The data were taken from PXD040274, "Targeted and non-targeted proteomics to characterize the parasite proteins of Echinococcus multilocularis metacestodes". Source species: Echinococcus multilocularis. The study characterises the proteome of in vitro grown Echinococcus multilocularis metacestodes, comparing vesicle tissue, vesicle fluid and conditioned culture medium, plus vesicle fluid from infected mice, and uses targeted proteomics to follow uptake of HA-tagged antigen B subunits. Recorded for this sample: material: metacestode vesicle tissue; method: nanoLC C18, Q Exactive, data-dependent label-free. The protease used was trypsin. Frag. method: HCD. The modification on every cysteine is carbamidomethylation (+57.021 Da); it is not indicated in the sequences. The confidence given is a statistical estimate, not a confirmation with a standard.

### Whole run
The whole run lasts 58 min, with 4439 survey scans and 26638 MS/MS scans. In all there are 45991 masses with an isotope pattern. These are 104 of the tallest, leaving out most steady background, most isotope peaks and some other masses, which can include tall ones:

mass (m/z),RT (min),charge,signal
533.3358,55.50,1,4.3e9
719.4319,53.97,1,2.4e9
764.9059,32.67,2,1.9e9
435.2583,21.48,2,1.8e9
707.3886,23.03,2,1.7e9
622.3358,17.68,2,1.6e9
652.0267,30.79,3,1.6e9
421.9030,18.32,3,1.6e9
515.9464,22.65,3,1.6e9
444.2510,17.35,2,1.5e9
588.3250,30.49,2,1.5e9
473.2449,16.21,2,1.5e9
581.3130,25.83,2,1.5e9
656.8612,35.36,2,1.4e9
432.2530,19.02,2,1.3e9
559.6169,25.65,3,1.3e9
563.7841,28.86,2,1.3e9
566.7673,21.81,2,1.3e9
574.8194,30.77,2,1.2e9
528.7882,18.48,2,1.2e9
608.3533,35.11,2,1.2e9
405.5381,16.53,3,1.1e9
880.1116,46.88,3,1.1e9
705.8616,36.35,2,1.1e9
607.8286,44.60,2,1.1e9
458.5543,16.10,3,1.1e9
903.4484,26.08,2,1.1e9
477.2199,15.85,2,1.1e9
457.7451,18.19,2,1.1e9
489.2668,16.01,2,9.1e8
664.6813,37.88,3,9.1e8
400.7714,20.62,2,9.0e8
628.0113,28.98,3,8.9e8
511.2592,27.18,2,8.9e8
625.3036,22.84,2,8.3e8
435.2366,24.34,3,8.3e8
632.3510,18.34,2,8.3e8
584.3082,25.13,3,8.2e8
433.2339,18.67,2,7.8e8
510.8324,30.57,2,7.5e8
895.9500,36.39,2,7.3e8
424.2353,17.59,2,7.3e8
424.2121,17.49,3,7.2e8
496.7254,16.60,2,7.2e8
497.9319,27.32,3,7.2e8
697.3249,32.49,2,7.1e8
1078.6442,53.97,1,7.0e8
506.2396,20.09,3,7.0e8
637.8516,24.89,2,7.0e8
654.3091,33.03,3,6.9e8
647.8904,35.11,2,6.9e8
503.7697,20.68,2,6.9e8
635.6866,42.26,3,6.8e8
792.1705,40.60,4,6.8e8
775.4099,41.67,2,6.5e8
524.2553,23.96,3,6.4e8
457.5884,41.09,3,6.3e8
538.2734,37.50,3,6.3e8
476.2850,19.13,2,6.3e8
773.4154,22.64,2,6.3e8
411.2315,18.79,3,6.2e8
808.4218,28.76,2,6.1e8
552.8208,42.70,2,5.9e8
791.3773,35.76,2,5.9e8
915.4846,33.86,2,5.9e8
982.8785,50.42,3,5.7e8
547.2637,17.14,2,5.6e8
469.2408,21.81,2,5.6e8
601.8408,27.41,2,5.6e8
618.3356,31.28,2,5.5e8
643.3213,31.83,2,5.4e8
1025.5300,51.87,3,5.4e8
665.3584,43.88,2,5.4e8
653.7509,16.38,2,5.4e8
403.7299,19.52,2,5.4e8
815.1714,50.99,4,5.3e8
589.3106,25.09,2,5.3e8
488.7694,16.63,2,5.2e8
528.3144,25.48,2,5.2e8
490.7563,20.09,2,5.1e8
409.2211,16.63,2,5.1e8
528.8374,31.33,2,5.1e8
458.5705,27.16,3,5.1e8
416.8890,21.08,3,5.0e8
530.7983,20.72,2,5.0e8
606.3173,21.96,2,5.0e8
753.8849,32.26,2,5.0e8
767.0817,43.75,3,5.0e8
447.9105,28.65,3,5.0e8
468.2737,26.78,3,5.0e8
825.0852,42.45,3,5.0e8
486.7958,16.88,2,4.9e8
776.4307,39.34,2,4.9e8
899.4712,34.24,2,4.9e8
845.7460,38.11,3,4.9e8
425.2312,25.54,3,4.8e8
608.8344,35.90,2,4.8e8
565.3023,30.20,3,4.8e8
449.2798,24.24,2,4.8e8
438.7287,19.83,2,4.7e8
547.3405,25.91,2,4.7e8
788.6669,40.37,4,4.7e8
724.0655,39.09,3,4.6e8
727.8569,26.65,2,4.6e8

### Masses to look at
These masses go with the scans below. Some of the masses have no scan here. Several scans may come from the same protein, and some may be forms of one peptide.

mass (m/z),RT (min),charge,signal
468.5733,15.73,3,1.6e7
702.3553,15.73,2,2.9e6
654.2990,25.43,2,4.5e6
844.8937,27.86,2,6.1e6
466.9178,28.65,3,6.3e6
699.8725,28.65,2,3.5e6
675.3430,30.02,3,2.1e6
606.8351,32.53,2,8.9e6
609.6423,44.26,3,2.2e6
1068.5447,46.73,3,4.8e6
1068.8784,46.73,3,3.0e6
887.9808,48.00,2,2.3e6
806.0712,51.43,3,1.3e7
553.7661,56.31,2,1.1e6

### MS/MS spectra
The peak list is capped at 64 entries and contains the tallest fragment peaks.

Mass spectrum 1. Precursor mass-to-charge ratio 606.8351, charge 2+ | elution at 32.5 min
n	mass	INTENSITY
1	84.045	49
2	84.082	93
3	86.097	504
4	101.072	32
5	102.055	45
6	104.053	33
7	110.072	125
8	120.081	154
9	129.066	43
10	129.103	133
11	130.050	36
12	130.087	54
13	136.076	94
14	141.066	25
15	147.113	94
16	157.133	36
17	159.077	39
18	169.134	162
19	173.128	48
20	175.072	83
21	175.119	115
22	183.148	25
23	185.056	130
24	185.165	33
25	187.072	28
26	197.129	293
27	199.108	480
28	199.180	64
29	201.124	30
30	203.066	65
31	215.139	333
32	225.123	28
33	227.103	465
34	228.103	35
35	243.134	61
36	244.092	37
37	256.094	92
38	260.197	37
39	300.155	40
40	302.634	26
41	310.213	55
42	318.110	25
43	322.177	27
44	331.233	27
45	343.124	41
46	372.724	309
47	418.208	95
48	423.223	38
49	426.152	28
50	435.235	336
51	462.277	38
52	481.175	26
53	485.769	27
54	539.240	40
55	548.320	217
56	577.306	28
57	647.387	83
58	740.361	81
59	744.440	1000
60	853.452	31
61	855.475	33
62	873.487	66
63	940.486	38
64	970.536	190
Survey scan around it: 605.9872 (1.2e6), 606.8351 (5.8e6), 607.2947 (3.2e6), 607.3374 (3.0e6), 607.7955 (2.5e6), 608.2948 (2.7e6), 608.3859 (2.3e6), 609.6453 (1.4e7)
First choice: ELPEPVIPYR
Chance of being right: 99%
Also possible: none in contention
Fragment annotation:
175.119 y1
435.235 y3
548.320 y4
647.387 y5
744.440 y6
372.724 y6^2
873.487 y7
970.536 y8
485.769 y8^2
243.134 b2
418.208 y3-17
855.475 y7-18
225.123 b2-18
322.177 b3-18
102.055 a1
215.139 a2
169.134 int(PV-28)
197.129 int(PV)
199.108 int(PE-28)
227.103 int(PE)
310.213 int(PVI)
423.223 int(PEPV)
84.045 imm E-18
86.097 imm L/I
136.076 imm Y

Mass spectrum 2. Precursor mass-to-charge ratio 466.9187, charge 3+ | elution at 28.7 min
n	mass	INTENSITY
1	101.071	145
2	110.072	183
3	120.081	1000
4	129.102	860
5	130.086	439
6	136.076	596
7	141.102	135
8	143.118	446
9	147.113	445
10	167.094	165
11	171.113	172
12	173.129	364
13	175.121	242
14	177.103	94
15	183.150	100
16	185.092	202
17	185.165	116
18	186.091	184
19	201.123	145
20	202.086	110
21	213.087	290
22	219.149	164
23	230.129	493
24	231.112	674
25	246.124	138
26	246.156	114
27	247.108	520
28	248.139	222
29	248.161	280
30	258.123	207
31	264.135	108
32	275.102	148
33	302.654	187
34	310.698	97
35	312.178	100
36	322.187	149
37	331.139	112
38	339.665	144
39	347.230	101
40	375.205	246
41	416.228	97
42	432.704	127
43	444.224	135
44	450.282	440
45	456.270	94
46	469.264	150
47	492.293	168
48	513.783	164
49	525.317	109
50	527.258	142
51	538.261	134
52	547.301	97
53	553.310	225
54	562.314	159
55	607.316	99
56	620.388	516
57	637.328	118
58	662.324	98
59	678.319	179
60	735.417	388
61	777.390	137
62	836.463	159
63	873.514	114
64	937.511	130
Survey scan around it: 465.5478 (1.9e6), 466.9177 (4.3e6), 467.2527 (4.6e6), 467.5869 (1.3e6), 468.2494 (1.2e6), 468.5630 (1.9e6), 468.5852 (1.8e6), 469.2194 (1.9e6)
First choice: QYGLTTDGIFRK
Chance of being right: 99%
Also possible: none in contention
Fragment annotation:
147.113 y1
450.282 y3
620.388 y5
310.698 y5^2
735.417 y6
836.463 y7
937.511 y8
469.264 y8^2
129.102 y1-18
130.086 y1-17
275.102 b2-17
331.139 b3-18
444.224 b4-18
101.071 a1
264.135 a2
120.081 imm F
136.076 imm Y

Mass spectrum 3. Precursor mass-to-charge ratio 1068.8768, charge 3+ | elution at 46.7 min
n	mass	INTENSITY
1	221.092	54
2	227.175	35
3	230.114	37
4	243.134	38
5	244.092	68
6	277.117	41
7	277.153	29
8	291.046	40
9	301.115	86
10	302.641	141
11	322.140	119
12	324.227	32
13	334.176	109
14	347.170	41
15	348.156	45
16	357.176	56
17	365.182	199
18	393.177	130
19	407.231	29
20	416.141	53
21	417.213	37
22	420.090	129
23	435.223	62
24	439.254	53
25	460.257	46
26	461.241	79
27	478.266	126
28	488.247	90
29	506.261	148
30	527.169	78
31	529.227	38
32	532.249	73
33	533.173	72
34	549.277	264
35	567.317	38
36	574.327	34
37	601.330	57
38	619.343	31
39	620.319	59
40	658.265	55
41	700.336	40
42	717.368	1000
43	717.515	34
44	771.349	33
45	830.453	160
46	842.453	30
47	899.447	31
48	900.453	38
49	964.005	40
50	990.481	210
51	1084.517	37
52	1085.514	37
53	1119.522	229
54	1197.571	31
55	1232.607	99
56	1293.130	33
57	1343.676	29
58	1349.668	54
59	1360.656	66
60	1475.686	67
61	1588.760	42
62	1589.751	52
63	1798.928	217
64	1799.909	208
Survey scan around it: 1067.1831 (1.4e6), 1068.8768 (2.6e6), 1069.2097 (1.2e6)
First choice: ATGYLIEDGQ[+0.9840]DLKPIIDQLECLPAPNYR selected as M+1
Chance of being right: 50%
Also possible: ATGYLIEDGQDLKPIIDQLECLPAPNYR selected as M+2 40%
The extra dalton could be deamidation or an isotope peak.
Fragment annotation (first sequence):
549.277 y4
620.319 y5
717.368 y6
830.453 y7
990.481 y8
1119.522 y9
1232.607 y10
1360.656 y11
1475.686 y12
1588.760 y13
1798.928 y15
964.005 y16^2
1293.130 y22^2
1349.668 y23^2
230.114 b3
393.177 b4
506.261 b5
619.343 b6
532.249 y4-17
700.336 y6-17
488.247 b5-18
601.330 b6-18
365.182 a4
478.266 a5
221.092 int(GY)
227.175 int(LI)
243.134 int(IE)
244.092 int(DQ)
277.153 int(YL)
322.140 int(TGY)
324.227 int(PII)
334.176 int(GYL)
357.176 int(IDQ)
435.223 int(TGYL)
439.254 int(PIID)
567.317 int(PIIDQ)
1589.751 y13 iso1

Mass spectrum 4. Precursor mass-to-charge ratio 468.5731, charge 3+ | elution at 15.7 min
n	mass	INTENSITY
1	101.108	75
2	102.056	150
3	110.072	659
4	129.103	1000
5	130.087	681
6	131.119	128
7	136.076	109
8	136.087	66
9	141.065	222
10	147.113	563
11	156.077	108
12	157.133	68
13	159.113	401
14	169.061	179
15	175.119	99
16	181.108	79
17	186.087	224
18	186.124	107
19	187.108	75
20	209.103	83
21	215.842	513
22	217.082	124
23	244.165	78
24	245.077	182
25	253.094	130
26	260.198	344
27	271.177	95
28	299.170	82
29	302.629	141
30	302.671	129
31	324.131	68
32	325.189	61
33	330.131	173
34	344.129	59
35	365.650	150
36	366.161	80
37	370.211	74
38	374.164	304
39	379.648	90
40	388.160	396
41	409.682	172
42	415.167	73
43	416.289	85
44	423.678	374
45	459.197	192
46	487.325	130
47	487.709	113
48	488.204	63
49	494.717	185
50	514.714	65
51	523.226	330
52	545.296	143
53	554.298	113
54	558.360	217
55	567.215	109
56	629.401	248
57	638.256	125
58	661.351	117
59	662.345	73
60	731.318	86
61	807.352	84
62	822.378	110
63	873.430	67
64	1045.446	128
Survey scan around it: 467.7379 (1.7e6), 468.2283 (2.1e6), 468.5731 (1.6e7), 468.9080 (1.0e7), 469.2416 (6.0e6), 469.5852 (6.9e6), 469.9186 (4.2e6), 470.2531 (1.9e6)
First choice: ANEHDAHAAAGVLK
Chance of being right: 99%
Also possible: none in contention
Fragment annotation:
147.113 y1
260.198 y2
416.289 y4
487.325 y5
244.165 y5^2
558.360 y6
629.401 y7
545.296 y11^2
186.087 b2
567.215 b5
638.256 b6
388.160 b7^2
423.678 b8^2
459.197 b9^2
494.717 b10^2
1045.446 b11
523.226 b11^2
129.103 y1-18
130.087 y1-17
169.061 b2-17
379.648 b7-17^2
415.167 b8-17^2
514.714 b11-17^2
181.108 int(AH-28)
209.103 int(AH)
253.094 int(HD)
299.170 int(AAGV)
324.131 int(HDA)
101.108 imm K
102.056 imm E
110.072 imm H

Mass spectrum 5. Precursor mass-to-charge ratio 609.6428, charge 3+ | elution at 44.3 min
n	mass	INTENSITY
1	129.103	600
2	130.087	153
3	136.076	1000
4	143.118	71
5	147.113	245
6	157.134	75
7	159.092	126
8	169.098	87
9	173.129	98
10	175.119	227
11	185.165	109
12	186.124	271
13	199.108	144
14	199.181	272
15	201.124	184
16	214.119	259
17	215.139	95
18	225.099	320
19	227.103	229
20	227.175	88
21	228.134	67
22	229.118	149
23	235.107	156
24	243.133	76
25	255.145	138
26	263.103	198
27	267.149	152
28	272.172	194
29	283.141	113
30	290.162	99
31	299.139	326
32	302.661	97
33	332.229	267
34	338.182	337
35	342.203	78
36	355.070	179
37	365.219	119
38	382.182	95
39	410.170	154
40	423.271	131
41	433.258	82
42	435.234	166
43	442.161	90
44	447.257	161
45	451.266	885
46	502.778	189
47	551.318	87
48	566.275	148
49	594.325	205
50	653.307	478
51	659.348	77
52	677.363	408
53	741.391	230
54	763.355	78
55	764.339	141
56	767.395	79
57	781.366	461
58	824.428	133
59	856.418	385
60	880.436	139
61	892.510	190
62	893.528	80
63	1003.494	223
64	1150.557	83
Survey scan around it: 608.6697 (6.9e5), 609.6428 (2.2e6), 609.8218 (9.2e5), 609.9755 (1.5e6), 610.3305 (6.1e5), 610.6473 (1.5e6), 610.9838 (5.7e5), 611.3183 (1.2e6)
First choice: HSIIPEFFDFFDGKK
Chance of being right: 99%
Also possible: none in contention
Fragment annotation:
147.113 y1
332.229 y3
447.257 y4
594.325 y5
741.391 y6
856.418 y7
1003.494 y8
1150.557 y9
225.099 b2
338.182 b3
451.266 b4
677.363 b6
824.428 b7
129.103 y1-18
130.087 y1-17
433.258 b4-18
659.348 b6-18
423.271 a4
410.170 int(FFD)

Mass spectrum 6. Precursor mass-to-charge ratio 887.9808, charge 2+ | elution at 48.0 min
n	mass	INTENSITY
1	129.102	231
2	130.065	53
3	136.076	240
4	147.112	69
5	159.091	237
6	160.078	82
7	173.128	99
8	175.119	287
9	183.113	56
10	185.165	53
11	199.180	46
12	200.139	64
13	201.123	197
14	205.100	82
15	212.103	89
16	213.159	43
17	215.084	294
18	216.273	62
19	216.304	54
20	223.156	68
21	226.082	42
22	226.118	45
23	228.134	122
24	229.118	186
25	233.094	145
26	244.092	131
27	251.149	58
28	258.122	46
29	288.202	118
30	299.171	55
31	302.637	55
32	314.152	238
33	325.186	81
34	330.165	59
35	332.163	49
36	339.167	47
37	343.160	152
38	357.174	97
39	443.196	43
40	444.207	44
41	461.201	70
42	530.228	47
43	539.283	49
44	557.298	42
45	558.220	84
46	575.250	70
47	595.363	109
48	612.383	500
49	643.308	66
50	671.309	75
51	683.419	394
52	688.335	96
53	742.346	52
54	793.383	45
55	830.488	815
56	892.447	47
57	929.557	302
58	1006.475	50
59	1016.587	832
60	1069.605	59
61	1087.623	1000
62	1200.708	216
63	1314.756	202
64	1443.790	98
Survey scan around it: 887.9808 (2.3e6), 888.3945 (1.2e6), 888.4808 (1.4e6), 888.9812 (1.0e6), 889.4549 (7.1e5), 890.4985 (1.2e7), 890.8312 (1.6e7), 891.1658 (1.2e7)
First choice: MTVENLASVFAPNILR
Chance of being right: 99%
Also possible: none in contention
Fragment annotation:
175.119 y1
288.202 y2
612.383 y5
683.419 y6
830.488 y7
929.557 y8
1016.587 y9
1087.623 y10
1200.708 y11
1314.756 y12
1443.790 y13
233.094 b2
332.163 b3
461.201 b4
575.250 b5
688.335 b6
1069.605 y10-18
215.084 b2-18
314.152 b3-18
443.196 b4-18
558.220 b5-17
671.309 b6-17
742.346 b7-17
205.100 a2
173.128 int(TV-28)
183.113 int(TV-18)
200.139 int(NL-28)
201.123 int(TV)
212.103 int(PN)
226.082 int(EN-18)
228.134 int(NL)
229.118 int(VE)
244.092 int(EN)
299.171 int(NLA)
325.186 int(PNI)
330.165 int(TVE)
339.167 int(ENL-18)
343.160 int(VEN)
357.174 int(ENL)
444.207 int(TVEN)

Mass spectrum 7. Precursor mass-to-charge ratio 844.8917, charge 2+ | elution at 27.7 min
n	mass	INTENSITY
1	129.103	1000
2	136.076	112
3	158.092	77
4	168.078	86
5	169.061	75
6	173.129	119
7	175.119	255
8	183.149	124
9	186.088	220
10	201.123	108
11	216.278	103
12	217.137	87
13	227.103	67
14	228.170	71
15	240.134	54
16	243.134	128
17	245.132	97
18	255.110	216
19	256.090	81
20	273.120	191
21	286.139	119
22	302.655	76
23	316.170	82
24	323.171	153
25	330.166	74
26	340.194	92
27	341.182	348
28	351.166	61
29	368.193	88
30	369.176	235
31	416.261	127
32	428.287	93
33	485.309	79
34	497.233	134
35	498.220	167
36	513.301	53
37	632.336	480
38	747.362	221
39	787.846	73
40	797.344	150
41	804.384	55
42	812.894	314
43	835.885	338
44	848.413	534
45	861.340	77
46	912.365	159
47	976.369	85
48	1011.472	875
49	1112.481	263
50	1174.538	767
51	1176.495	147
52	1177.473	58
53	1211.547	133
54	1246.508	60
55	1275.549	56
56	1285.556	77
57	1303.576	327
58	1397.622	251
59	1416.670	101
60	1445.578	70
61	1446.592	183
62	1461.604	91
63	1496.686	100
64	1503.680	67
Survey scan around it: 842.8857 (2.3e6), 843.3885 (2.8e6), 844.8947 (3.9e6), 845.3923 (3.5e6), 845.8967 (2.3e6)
First choice: QGSLEYYTDSEQIR
Chance of being right: 99%
Also possible: none in contention
Fragment annotation:
175.119 y1
416.261 y3
632.336 y5
747.362 y6
848.413 y7
1011.472 y8
1174.538 y9
1303.576 y10
1416.670 y11
1503.680 y12
186.088 b2
273.120 b3
1285.556 y10-18
168.078 b2-18
169.061 b2-17
255.110 b3-18
256.090 b3-17
368.193 b4-18
369.176 b4-17
497.233 b5-18
498.220 b5-17
158.092 a2
835.885 parent-18^2
173.129 int(SL-28)
201.123 int(SL)
243.134 int(LE)
330.166 int(SLE)
136.076 imm Y
Probably mixed in: KVGEVTVDMMYGGM[+15.9949]R (2+), giving b2 228.170, b5 513.301, y7 861.340, y8 976.369, y11 1275.549

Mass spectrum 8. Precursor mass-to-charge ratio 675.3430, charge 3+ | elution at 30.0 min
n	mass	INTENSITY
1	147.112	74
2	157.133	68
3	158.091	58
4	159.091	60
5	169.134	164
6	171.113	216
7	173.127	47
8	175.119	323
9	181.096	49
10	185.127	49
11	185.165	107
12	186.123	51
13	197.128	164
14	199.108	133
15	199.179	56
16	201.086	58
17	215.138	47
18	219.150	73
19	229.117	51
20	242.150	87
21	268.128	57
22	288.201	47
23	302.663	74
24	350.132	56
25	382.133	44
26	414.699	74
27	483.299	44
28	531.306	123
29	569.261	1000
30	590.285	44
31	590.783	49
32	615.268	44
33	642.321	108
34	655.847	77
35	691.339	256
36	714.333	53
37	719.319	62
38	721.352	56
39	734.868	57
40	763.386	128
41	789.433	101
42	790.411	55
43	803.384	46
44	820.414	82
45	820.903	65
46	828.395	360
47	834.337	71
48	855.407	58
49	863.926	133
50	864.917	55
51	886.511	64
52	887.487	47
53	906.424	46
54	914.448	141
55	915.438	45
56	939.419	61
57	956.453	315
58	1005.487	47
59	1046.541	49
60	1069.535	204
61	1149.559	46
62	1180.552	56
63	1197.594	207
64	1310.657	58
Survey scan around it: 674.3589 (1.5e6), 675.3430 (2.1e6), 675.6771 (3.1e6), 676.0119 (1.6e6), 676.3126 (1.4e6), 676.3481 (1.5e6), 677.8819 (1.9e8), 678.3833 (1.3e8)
First choice: VPTSNGSAIQIQHCGWLR
Chance of being right: 99%
Also possible: none in contention
Fragment annotation:
175.119 y1
288.201 y2
531.306 y4
691.339 y5
828.395 y6
414.699 y6^2
956.453 y7
1069.535 y8
1197.594 y9
1310.657 y10
655.847 y10^2
734.868 y12^2
763.386 y13^2
820.414 y14^2
863.926 y15^2
914.448 y16^2
642.321 y17^3
197.128 b2
714.333 b8
158.091 y1-17
939.419 y7-17
1180.552 y9-17
590.783 y9-17^2
855.407 y15-17^2
169.134 a2
157.133 int(AI-28)
171.113 int(PT-28)
181.096 int(PT-18)
185.127 int(AI)
199.108 int(PT)
242.150 int(IQ)
159.091 imm W

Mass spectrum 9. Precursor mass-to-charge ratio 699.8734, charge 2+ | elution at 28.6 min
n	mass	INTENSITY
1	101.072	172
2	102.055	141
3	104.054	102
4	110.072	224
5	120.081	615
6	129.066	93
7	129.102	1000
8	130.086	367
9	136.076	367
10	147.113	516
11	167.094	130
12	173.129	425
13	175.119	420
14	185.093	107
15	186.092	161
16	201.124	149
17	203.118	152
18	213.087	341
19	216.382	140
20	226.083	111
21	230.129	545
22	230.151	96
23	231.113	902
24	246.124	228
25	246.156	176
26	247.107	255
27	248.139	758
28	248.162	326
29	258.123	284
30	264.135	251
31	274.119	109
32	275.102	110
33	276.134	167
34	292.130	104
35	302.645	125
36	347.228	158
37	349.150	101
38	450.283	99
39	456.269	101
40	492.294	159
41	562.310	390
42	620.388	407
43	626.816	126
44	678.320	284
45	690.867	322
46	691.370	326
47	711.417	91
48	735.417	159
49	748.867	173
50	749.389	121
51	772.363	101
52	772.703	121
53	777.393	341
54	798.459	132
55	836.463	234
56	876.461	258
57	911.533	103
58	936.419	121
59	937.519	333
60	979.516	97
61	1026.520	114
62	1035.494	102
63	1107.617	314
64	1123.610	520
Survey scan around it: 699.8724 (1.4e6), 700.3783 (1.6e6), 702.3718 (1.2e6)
The same neutral mass as scan 2, at another charge and at about the same time. The peaks in common include that scan's y1, y3, y5, y6, y7 and y8.
First choice: QYGLTTDGIFRK
Chance of being right: 99%
Also possible: none in contention
Fragment annotation:
147.113 y1
450.283 y3
620.388 y5
735.417 y6
836.463 y7
937.519 y8
1107.617 y10
292.130 b2
349.150 b3
626.816 b11^2
129.102 y1-18
130.086 y1-17
274.119 b2-18
275.102 b2-17
101.072 a1
264.135 a2
690.867 parent-18^2
120.081 imm F
136.076 imm Y
691.370 parent-18^2 iso1

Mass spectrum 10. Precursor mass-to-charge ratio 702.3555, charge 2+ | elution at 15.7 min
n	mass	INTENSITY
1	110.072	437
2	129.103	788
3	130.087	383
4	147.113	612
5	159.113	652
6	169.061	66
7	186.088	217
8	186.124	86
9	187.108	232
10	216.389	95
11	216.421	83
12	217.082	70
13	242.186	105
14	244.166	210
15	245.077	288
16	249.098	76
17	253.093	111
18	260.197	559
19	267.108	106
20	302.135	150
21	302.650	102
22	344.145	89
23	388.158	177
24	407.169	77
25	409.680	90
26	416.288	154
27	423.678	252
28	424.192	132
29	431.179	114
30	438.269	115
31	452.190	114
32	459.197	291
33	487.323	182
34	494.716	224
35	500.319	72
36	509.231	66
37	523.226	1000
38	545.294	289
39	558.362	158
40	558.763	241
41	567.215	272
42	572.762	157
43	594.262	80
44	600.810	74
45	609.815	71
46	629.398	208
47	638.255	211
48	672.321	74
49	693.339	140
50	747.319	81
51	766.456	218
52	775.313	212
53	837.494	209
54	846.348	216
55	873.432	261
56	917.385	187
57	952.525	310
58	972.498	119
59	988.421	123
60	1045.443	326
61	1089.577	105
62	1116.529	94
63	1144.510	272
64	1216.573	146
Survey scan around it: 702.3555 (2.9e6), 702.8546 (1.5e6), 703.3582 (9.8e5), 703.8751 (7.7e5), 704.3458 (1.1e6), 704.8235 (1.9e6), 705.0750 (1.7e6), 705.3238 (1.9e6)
Same neutral mass as scan 4, at another charge and at about the same time. The peaks in common include that scan's b11^2, y1, y2, y4, y5, y6, y7 and y11^2.
First choice: ANEHDAHAAAGVLK
Chance of being right: 99%
Also possible: none in contention
Fragment annotation:
147.113 y1
260.197 y2
416.288 y4
487.323 y5
558.362 y6
629.398 y7
766.456 y8
837.494 y9
952.525 y10
1089.577 y11
545.294 y11^2
609.815 y12^2
186.088 b2
452.190 b4
567.215 b5
638.255 b6
775.313 b7
388.158 b7^2
846.348 b8
423.678 b8^2
917.385 b9
459.197 b9^2
988.421 b10
494.716 b10^2
1045.443 b11
523.226 b11^2
1144.510 b12
572.762 b12^2
129.103 y1-18
130.087 y1-17
242.186 y2-18
600.810 y12-18^2
169.061 b2-17
424.192 a4
747.319 a7
249.098 int(EH-18)
253.093 int(HD)
267.108 int(EH)
110.072 imm H

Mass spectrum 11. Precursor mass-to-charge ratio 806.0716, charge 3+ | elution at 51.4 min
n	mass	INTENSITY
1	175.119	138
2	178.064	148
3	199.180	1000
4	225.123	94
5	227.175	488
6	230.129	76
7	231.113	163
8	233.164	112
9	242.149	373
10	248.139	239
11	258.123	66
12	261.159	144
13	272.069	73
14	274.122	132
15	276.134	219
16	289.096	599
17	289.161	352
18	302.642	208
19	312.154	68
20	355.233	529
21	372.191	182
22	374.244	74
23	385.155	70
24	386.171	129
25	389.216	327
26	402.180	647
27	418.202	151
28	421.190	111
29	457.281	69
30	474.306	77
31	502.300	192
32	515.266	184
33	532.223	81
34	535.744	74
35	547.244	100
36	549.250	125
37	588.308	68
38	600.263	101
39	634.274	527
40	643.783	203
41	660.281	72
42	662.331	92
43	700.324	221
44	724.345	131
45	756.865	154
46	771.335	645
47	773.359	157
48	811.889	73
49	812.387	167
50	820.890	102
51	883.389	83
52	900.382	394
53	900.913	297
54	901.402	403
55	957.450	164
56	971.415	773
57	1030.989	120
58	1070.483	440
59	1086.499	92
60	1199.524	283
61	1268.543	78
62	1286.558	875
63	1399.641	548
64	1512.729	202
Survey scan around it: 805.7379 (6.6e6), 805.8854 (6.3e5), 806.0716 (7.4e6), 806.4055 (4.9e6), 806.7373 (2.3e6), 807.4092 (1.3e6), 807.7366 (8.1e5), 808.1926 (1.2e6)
First choice: LLQFLCQLLSEVAEHSEENR selected as M+1
Chance of being right: 99%
Also possible: none in contention
Fragment annotation:
175.119 y1
289.161 y2
418.202 y3
547.244 y4
274.122 y4^2
634.274 y5
771.335 y6
386.171 y6^2
900.382 y7
971.415 y8
1070.483 y9
535.744 y9^2
1199.524 y10
600.263 y10^2
1286.558 y11
643.783 y11^2
1399.641 y12
700.324 y12^2
1512.729 y13
756.865 y13^2
820.890 y14^2
900.913 y15^2
957.450 y16^2
1030.989 y17^2
227.175 b2
355.233 b3
502.300 b4
1268.543 y11-18
811.889 y14-18^2
812.387 y14-17^2
1086.499 y18-17^2
199.180 a2
474.306 a4
233.164 int(FL-28)
242.149 int(LQ)
248.139 int(QF-28)
261.159 int(FL)
276.134 int(QF)
289.096 int(CQ)
389.216 int(LQF)
402.180 int(LCQ)
421.190 int(FLC)
515.266 int(LCQL)
549.250 int(QFLC)

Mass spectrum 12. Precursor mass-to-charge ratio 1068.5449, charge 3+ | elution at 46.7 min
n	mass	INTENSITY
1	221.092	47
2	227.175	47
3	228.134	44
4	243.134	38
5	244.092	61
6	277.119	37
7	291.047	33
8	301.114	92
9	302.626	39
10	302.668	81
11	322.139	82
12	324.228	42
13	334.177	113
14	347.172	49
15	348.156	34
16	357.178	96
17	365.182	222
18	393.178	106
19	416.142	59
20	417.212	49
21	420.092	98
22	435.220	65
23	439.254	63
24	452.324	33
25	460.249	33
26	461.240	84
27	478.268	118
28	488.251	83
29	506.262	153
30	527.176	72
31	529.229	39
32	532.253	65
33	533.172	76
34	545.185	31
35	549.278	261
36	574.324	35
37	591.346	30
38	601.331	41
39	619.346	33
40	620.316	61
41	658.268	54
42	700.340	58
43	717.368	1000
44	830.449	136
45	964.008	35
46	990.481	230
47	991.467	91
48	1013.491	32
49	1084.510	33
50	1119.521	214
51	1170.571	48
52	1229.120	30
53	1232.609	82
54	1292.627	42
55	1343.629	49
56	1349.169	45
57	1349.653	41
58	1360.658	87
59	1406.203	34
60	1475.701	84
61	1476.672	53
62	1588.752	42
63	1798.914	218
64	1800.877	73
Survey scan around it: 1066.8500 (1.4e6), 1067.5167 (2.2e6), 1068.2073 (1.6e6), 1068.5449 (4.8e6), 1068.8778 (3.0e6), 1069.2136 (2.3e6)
First choice: ATGYLIEDGQDLKPIIDQLECLPAPNYR selected as M+1
Chance of being right: 99%
Also possible: none in contention
Fragment annotation:
549.278 y4
620.316 y5
717.368 y6
830.449 y7
990.481 y8
1119.521 y9
1232.609 y10
1360.658 y11
1475.701 y12
1588.752 y13
1798.914 y15
964.008 y16^2
1292.627 y22^2
1349.169 y23^2
393.178 b4
506.262 b5
619.346 b6
532.253 y4-17
700.340 y6-17
1343.629 y11-17
488.251 b5-18
601.331 b6-18
365.182 a4
478.268 a5
591.346 a6
221.092 int(GY)
227.175 int(LI)
243.134 int(IE)
244.092 int(QD)
301.114 int(DGQ)
322.139 int(TGY)
324.228 int(PII)
334.177 int(GYL)
357.178 int(QDL)
416.142 int(DGQD)
435.220 int(TGYL)
439.254 int(PIID)
452.324 int(LKPI)

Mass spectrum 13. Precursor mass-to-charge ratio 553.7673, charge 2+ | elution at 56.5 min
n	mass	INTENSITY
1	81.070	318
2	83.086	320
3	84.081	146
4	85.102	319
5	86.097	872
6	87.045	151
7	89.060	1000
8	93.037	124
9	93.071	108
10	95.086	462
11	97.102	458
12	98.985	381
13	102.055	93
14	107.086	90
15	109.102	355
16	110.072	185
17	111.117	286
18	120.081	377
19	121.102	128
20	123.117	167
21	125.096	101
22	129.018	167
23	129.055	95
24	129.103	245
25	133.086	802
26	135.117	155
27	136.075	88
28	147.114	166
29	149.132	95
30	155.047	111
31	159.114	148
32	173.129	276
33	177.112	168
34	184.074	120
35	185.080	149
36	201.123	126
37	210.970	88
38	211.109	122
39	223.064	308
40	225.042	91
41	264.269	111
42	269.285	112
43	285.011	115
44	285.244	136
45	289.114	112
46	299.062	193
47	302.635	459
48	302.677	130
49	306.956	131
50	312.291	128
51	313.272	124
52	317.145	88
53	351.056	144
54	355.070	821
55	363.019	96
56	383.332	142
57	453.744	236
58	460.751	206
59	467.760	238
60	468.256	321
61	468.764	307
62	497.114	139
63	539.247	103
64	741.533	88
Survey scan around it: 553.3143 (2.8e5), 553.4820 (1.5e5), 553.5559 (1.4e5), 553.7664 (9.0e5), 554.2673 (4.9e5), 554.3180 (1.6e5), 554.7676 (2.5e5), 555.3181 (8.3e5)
First choice: no reliable match

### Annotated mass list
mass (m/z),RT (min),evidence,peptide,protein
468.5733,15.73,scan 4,ANEHDAHAAAGVLK,Rho GTPase activating protein 24 (A0A068Y5S5)
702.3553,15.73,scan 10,ANEHDAHAAAGVLK,Rho GTPase activating protein 24 (A0A068Y5S5)
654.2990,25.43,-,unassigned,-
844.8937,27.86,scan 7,QGSLEYYTDSEQIR,Rho GTPase activating protein 24 (A0A068Y5S5)
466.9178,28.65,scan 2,QYGLTTDGIFRK,Rho GTPase activating protein 24 (A0A068Y5S5)
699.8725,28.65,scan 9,QYGLTTDGIFRK,Rho GTPase activating protein 24 (A0A068Y5S5)
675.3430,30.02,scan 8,VPTSNGSAIQIQHCGWLR,Rho GTPase activating protein 24 (A0A068Y5S5)
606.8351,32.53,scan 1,ELPEPVIPYR,Rho GTPase activating protein 24 (A0A068Y5S5)
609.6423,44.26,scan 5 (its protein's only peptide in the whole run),HSIIPEFFDFFDGKK,Hemimethylated DNA binding domain containing protein (A0A068Y4G1) (rests on one peptide)
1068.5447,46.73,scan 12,ATGYLIEDGQDLKPIIDQLECLPAPNYR selected as M+1,Rho GTPase activating protein 24 (A0A068Y5S5)
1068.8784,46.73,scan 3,ATGYLIEDGQ[+0.9840]DLKPIIDQLECLPAPNYR selected as M+1 (uncertain),Rho GTPase activating protein 24 (A0A068Y5S5)
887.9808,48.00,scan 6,MTVENLASVFAPNILR,Rho GTPase activating protein 24 (A0A068Y5S5)
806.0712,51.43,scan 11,LLQFLCQLLSEVAEHSEENR selected as M+1,Rho GTPase activating protein 24 (A0A068Y5S5)
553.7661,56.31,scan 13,unassigned,-

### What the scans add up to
- Scans 1, 2, 3, 4, 6, 7, 8, 9, 10, 11 and 12: 8 peptides of Rho GTPase activating protein 24 (EmuJ_000489900, A0A068Y5S5). These scans cover residues 14-31, 49-62, 170-181, 206-219, 224-233 and 240-303 of its 572 residues.